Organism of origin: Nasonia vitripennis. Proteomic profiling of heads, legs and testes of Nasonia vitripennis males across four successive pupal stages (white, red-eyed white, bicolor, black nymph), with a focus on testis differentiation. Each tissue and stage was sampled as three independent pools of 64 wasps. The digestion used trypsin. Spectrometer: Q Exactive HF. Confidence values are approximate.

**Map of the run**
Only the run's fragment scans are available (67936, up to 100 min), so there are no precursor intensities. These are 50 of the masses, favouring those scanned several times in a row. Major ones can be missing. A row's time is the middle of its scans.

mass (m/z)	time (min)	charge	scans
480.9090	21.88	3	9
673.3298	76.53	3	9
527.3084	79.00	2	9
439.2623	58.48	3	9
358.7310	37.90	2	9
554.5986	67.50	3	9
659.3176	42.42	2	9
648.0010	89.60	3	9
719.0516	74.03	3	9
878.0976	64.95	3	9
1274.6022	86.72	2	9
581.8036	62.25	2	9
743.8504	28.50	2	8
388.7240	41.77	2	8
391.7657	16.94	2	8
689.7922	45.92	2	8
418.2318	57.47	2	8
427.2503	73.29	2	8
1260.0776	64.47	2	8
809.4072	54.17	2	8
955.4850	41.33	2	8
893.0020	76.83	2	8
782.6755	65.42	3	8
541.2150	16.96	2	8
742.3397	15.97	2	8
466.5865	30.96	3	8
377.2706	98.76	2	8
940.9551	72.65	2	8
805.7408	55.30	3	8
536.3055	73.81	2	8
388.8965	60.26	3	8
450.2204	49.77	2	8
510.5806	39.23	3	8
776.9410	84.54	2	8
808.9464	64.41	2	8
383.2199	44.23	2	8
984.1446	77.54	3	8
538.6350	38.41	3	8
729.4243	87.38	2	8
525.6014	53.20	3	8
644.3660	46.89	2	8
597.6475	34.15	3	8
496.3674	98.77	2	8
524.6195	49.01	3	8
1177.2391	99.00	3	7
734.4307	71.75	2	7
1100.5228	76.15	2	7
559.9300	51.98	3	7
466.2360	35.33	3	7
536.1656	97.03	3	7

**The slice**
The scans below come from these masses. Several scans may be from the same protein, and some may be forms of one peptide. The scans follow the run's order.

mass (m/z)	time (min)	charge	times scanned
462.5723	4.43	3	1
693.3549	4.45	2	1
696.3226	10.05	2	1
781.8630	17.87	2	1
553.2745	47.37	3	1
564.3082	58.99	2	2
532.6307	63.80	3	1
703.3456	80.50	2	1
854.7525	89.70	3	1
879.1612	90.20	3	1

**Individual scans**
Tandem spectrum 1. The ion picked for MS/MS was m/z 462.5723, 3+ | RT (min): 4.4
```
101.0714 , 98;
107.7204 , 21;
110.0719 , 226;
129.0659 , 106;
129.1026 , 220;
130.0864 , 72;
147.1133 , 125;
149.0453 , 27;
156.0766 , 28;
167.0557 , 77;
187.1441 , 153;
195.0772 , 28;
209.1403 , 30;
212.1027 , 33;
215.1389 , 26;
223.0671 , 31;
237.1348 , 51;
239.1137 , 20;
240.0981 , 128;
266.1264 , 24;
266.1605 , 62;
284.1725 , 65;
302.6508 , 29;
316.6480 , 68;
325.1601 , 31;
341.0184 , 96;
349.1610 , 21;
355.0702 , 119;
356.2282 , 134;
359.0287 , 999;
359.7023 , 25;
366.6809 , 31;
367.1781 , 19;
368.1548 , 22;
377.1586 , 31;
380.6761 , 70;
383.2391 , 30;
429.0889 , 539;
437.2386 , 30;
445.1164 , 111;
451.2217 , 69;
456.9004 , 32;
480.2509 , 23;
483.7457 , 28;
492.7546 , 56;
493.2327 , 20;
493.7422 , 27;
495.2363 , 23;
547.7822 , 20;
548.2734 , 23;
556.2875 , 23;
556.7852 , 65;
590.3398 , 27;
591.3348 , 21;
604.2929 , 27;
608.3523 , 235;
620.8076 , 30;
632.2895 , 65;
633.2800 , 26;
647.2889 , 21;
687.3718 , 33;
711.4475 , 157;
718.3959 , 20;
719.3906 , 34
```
Explained peaks: 101.0714 (a1); 110.0719 (imm. H); 129.1026 (y1-H2O); 130.0864 (y1-NH3); 147.1133 (y1); 239.1137 (b2-H2O); 240.0981 (b2-NH3); 266.1605 (y2-H2O); 284.1725 (y2); 316.6480 (b5-H2O++); 368.1548 (b3-NH3); 380.6761 (b6-H2O++); 383.2391 (y3); 437.2386 (y7++); 456.9004 (p-NH3+++); 492.7546 (y8-NH3++); 493.2327 (b8-H2O++); 495.2363 (b4-H2O); 556.7852 (y9-NH3++); 608.3523 (y5); 620.8076 (y10-NH3++); 632.2895 (b5-H2O); 633.2800 (b5-NH3); 719.3906 (y6-NH3)
Ranking:
* QQQQHQPQVHK (confidence 99%)
Source protein: Karst (A0A7M7Q6I3)

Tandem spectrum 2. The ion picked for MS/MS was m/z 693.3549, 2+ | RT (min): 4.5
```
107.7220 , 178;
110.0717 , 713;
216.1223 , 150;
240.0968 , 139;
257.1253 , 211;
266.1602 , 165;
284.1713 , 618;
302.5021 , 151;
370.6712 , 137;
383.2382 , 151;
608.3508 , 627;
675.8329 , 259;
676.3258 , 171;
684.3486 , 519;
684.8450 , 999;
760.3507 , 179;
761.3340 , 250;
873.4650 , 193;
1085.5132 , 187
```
The same neutral mass as scan 1, at another charge and at about the same time. Recurring here: that scan's y2, y3 and y5.
Explained peaks: 110.0717 (imm. H); 240.0968 (b2-NH3); 257.1253 (b2); 266.1602 (y2-H2O); 284.1713 (y2); 383.2382 (y3); 608.3508 (y5); 684.3486 (p-H2O++); 684.8450 (p-NH3++); 760.3507 (b6-H2O); 761.3340 (b6-NH3); 873.4650 (y7); 1085.5132 (b9-NH3)
Ranking:
* QQQQHQPQVHK (confidence 99%)
Source protein: Karst (A0A7M7Q6I3)

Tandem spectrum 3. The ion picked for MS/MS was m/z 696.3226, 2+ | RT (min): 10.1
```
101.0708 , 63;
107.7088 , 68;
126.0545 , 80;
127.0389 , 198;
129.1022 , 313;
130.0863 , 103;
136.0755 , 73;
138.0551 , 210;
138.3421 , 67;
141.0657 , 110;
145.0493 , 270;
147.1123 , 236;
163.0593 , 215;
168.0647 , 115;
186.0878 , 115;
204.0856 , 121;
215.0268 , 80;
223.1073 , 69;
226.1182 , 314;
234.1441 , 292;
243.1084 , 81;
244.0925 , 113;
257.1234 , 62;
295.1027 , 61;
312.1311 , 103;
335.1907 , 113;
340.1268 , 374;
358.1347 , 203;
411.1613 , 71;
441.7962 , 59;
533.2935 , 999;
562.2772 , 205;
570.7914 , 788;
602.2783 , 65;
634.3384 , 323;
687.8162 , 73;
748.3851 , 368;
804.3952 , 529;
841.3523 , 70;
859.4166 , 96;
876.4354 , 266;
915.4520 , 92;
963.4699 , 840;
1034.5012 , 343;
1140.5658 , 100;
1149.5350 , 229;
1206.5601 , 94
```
Explained peaks: 101.0708 (imm. Q); 129.1022 (y1-H2O); 130.0863 (y1-NH3); 147.1123 (y1); 186.0878 (b3); 234.1441 (y2); 243.1084 (b4); 244.0925 (int(AGD)); 335.1907 (y3); 340.1268 (b5-H2O); 358.1347 (b5); 411.1613 (b6-H2O); 533.2935 (y5); 634.3384 (y6); 687.8162 (p-NH3++); 748.3851 (y7); 841.3523 (b10-H2O); 859.4166 (y8-NH3); 876.4354 (y8); 963.4699 (y9); 1034.5012 (y10); 1149.5350 (y11); 1206.5601 (y12)
Ranking:
* GGAGDASQNTPTTSK (confidence 99%)
Source protein: Karst (A0A7M7Q6I3)

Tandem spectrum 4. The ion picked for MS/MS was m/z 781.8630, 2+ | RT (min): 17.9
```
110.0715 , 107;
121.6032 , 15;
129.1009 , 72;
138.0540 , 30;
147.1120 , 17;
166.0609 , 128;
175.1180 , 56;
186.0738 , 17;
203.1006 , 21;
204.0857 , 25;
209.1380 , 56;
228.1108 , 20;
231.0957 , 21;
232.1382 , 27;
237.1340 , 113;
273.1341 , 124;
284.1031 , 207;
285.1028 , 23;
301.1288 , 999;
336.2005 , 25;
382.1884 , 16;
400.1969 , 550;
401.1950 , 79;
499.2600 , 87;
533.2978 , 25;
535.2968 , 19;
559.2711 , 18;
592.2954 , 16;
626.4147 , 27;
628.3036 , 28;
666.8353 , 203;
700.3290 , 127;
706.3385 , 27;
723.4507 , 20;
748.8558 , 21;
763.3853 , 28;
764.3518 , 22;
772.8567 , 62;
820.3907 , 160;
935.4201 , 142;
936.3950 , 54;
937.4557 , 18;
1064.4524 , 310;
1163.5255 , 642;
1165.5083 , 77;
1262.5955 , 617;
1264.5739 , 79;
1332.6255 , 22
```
Explained peaks: 110.0715 (imm. H); 175.1180 (y1); 203.1006 (int(TT)); 209.1380 (int(HV-CO)); 232.1382 (y2); 237.1340 (int(HV)); 273.1341 (a2); 301.1288 (b2); 336.2005 (int(HVV)); 382.1884 (b3-H2O); 400.1969 (b3); 499.2600 (b4); 592.2954 (y6); 628.3036 (b5); 700.3290 (y13++); 706.3385 (y7); 772.8567 (p-H2O++); 820.3907 (y8); 935.4201 (y9); 1064.4524 (y10); 1163.5255 (y11); 1262.5955 (y12)
Ranking:
* YHVVEDNNTGTTGR (confidence 99%)
Source protein: Disco-interacting protein 2 homolog A (A0A7M7H7J8)

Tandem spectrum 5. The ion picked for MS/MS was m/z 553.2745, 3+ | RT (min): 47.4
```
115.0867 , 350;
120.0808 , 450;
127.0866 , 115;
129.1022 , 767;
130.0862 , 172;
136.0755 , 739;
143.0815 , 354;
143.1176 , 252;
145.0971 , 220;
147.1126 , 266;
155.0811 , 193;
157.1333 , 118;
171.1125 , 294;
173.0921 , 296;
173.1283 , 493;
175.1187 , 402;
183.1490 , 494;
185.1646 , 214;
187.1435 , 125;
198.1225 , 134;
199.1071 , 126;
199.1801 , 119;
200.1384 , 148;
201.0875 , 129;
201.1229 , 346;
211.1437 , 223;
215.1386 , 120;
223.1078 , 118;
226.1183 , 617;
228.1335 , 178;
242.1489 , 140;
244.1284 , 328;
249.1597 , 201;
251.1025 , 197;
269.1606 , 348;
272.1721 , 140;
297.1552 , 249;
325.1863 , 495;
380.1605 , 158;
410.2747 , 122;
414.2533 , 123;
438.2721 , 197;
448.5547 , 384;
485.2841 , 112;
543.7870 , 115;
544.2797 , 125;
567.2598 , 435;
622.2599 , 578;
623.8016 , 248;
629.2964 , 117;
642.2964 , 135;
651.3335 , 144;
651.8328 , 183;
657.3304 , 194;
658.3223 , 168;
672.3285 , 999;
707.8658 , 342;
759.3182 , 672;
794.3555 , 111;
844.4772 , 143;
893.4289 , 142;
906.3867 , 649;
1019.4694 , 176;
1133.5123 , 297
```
Explained peaks: 115.0867 (a2); 120.0808 (imm. F); 143.0815 (b2); 175.1187 (y1); 226.1183 (b3-H2O); 244.1284 (b3); 297.1552 (b4-H2O); 325.1863 (int(PIN)); 380.1605 (y6++); 438.2721 (int(PINI)); 567.2598 (y9++); 622.2599 (y5); 623.8016 (y10++); 672.3285 (y11++); 759.3182 (y6); 906.3867 (y7); 1019.4694 (y8); 1133.5123 (y9)
Ranking:
* AATAPINIFHGTC(+57.02)ER (confidence 99%)
Source protein: Karst (A0A7M7Q6I3)

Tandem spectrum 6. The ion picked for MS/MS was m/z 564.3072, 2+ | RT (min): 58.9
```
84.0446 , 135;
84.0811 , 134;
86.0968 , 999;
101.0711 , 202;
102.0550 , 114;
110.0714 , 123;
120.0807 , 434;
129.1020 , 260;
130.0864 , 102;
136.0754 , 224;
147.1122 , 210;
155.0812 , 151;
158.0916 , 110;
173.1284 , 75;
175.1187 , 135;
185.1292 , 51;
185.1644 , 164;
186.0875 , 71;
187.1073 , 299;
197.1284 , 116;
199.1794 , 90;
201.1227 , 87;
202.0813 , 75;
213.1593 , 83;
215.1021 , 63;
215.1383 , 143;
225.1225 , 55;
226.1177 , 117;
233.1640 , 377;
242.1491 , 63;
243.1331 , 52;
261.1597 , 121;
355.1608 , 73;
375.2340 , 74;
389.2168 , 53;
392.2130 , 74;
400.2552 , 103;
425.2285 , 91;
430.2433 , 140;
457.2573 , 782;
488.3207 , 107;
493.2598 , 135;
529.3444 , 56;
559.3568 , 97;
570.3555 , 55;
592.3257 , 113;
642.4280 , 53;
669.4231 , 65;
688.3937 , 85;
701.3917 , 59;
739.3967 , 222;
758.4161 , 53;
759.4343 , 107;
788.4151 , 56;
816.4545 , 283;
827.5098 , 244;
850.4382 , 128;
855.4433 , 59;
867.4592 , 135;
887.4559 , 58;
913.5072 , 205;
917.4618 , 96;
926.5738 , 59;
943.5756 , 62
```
Explained peaks: 84.0446 (imm. E-H2O); 86.0968 (imm. L/I); 102.0550 (imm. E); 158.0916 (y1-NH3); 175.1187 (y1); 187.1073 (a2); 215.1021 (b2); 226.1177 (int(PGA)); 355.1608 (int(PGAE)); 375.2340 (y3); 457.2573 (y9++); 488.3207 (y4); 559.3568 (y5); 688.3937 (y6); 759.4343 (y7); 816.4545 (y8); 913.5072 (y9)
Ranking:
* DVPGAEALISR (confidence 99%)
Source protein: Karst (A0A7M7Q6I3)
Likely interfering peptide: FLQFVTGTSK (2+), giving 147.1122 (y1); 261.1597 (b2); 389.2168 (b3); 392.2130 (y4); 493.2598 (y5); 592.3257 (y6); 739.3967 (y7); 867.4592 (y8)

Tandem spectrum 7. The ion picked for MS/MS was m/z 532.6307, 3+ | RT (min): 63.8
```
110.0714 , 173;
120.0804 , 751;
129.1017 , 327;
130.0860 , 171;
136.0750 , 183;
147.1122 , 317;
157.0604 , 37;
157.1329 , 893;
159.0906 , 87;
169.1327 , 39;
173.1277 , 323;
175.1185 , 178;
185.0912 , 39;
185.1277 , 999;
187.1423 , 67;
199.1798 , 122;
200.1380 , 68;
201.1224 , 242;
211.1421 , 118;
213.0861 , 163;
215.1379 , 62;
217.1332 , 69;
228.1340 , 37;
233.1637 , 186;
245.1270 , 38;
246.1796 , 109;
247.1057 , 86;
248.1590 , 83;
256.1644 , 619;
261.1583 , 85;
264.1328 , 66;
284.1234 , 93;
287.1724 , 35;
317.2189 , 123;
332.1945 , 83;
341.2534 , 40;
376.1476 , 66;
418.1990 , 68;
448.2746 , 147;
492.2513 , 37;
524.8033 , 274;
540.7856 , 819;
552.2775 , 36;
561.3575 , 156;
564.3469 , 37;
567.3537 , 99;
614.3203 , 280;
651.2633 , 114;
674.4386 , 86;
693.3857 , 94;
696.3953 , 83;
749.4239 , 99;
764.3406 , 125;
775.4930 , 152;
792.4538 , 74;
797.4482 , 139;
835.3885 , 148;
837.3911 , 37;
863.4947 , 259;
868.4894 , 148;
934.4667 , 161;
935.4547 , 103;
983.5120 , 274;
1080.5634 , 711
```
Explained peaks: 110.0714 (imm. H); 120.0804 (imm. F); 129.1017 (y1-H2O); 130.0860 (y1-NH3); 147.1122 (y1); 157.1329 (a2); 185.0912 (int(PD-CO)); 185.1277 (b2); 213.0861 (int(PD)); 217.1332 (int(FP-CO)); 233.1637 (int(LF-CO)); 245.1270 (int(FP)); 246.1796 (y2); 256.1644 (b3); 261.1583 (int(LF)); 284.1234 (int(PDA)); 317.2189 (y3); 332.1945 (int(ALF)); 540.7856 (y10++); 567.3537 (y5); 614.3203 (y11++); 696.3953 (y6); 797.4482 (y7); 868.4894 (y8); 983.5120 (y9); 1080.5634 (y10)
Ranking:
* LAALFPDATEHIAVK (confidence 99%)
Source protein: Karst (A0A7M7Q6I3)

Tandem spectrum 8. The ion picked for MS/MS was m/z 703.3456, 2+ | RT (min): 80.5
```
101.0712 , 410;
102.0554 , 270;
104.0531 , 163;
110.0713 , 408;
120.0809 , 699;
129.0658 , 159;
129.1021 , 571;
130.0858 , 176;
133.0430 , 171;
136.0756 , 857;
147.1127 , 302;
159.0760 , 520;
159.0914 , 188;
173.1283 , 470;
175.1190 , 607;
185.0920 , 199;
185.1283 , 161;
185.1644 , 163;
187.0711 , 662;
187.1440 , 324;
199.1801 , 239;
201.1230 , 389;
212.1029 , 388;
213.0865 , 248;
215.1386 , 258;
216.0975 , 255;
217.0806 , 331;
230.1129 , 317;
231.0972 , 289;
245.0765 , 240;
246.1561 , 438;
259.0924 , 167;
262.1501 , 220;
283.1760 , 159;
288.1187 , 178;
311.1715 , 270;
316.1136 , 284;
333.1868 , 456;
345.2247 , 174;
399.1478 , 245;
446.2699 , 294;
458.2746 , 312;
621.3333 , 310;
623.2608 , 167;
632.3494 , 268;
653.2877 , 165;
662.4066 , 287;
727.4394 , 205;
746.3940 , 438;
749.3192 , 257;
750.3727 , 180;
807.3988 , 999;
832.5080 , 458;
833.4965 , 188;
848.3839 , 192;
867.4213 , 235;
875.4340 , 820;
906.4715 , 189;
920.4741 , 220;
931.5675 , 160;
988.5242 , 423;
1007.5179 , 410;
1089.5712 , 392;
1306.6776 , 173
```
Explained peaks: 102.0554 (imm. E); 159.0760 (a2); 159.0914 (imm. W); 175.1190 (y1); 187.0711 (b2); 262.1501 (y2); 288.1187 (a3); 316.1136 (b3); 333.1868 (y3); 399.1478 (b4-H2O); 446.2699 (y4); 632.3494 (y5); 746.3940 (y6); 875.4340 (y7); 988.5242 (y8); 1089.5712 (y9)
Ranking:
* DAETLENWIASR with an M+1 precursor (confidence 99%)
Source protein: Karst (A0A7M7Q6I3)

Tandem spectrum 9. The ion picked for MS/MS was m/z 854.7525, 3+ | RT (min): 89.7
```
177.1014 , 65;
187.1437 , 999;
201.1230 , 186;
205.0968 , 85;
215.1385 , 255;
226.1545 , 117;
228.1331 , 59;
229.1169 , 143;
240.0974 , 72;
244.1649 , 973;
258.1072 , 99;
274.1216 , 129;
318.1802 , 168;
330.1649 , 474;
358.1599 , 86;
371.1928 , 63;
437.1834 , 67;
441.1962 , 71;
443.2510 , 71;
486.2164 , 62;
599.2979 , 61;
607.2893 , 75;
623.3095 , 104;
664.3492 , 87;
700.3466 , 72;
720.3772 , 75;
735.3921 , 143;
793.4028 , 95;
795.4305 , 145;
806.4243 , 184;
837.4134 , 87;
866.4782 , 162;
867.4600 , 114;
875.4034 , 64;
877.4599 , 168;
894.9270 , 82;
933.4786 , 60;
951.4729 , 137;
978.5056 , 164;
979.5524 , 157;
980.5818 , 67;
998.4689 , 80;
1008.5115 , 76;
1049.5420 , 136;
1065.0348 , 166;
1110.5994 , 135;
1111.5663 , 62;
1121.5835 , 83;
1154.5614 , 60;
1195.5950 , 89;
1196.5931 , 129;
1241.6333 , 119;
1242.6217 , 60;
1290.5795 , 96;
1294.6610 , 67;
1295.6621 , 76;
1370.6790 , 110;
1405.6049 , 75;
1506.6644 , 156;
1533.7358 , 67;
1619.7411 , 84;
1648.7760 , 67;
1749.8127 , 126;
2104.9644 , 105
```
Explained peaks: 187.1437 (a2); 201.1230 (int(ID-CO)); 215.1385 (b2); 226.1545 (y2-H2O); 229.1169 (int(ID)); 240.0974 (int(EQ-H2O)); 244.1649 (y2); 258.1072 (int(EQ)); 330.1649 (b3); 358.1599 (int(DLE)); 371.1928 (int(LEQ)); 443.2510 (b4); 486.2164 (int(DLEQ)); 700.3466 (b6); 795.4305 (y7); 866.4782 (y8); 875.4034 (y15++); 979.5524 (y9); 1110.5994 (y10); 1241.6333 (y11); 1370.6790 (y12); 1533.7358 (y13); 1648.7760 (y14); 1749.8127 (y15); 2104.9644 (b18)
Ranking:
* TIDLEQLTDYEMMIASHLVDPK (confidence 99%)
Source protein: AAA+ ATPase domain-containing protein (A0A7M6UWK0)
Likely interfering peptide: LC(+57.02)YVALDFEQEM(+15.99)ATAAASTSLEK (3+), giving 274.1216 (b2); 437.1834 (b3); 607.2893 (b5); 664.3492 (y6); 720.3772 (b6); 806.4243 (y8); 877.4599 (y9); 978.5056 (y10); 1049.5420 (y11)

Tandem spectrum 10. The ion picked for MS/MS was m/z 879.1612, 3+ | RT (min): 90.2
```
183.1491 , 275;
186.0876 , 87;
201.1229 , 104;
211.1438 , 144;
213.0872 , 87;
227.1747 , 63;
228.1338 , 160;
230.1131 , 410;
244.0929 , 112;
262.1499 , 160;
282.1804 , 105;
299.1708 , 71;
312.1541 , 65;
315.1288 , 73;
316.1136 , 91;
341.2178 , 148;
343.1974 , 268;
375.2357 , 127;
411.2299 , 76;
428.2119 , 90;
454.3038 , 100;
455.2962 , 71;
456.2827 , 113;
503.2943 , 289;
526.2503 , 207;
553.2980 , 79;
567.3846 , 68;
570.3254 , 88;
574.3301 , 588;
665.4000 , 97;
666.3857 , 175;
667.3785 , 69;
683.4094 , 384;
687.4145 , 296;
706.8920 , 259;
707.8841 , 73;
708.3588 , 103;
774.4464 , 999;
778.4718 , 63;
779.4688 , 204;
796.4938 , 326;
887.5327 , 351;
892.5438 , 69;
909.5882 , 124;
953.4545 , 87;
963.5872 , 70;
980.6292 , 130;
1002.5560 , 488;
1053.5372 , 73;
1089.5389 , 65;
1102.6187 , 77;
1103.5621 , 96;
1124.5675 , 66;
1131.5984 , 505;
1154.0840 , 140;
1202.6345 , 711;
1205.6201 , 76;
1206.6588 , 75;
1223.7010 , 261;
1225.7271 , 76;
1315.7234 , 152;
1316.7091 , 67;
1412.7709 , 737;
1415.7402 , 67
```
Explained peaks: 183.1491 (int(PI-CO)); 186.0876 (int(AN)); 201.1229 (int(IS)); 211.1438 (int(PI)); 213.0872 (b2-NH3); 227.1747 (int(IL)); 228.1338 (int(LN)); 230.1131 (b2); 244.0929 (int(NE)); 262.1499 (y2); 282.1804 (int(PIA)); 299.1708 (int(LAN)); 315.1288 (int(ANE)); 316.1136 (int(AED)); 341.2178 (int(ILN)); 343.1974 (b3); 375.2357 (y3); 428.2119 (int(LANE)); 454.3038 (int(ILNL)); 456.2827 (b4); 503.2943 (y4); 526.2503 (int(PIAED)); 553.2980 (b5-NH3); 570.3254 (b5); 574.3301 (y5); 665.4000 (b6-H2O); 666.3857 (b6-NH3); 683.4094 (b6); 687.4145 (y6); 706.8920 (y13++); 774.4464 (y7); 779.4688 (b7-NH3); 796.4938 (b7); 887.5327 (y8); 892.5438 (b8-NH3); 909.5882 (b8); 963.5872 (b9-NH3); 1002.5560 (y9); 1131.5984 (y10); 1202.6345 (y11); 1223.7010 (b11); 1315.7234 (y12); 1412.7709 (y13)
Ranking:
* TQILNLILANEPIAEDISIAQLSR (confidence 99%)
Source protein: AAA+ ATPase domain-containing protein (A0A7M6UWK0)

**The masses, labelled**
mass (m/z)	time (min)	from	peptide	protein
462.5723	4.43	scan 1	QQQQHQPQVHK	Karst (A0A7M7Q6I3)
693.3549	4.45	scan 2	QQQQHQPQVHK	Karst (A0A7M7Q6I3)
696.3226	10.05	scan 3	GGAGDASQNTPTTSK	Karst (A0A7M7Q6I3)
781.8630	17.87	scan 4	YHVVEDNNTGTTGR	Disco-interacting protein 2 homolog A (A0A7M7H7J8)
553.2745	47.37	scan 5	AATAPINIFHGTC(+57.02)ER	Karst (A0A7M7Q6I3)
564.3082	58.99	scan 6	DVPGAEALISR	Karst (A0A7M7Q6I3)
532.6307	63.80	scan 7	LAALFPDATEHIAVK	Karst (A0A7M7Q6I3)
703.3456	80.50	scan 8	DAETLENWIASR with an M+1 precursor	Karst (A0A7M7Q6I3)
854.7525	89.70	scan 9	TIDLEQLTDYEMMIASHLVDPK	AAA+ ATPase domain-containing protein (A0A7M6UWK0)
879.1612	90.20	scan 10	TQILNLILANEPIAEDISIAQLSR	AAA+ ATPase domain-containing protein (A0A7M6UWK0)

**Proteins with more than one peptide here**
- Scans 1, 2, 3, 5, 6, 7 and 8: 6 peptides of Karst (A0A7M7Q6I3). These scans cover residues 3472-3486, 3543-3553, 3626-3637, 3765-3779, 3893-3907 and 4020-4030 of its 4307 residues.
- Scans 9 and 10: 2 peptides of AAA+ ATPase domain-containing protein (A0A7M6UWK0). These scans cover residues 71-92 and 274-297 of its 372 residues.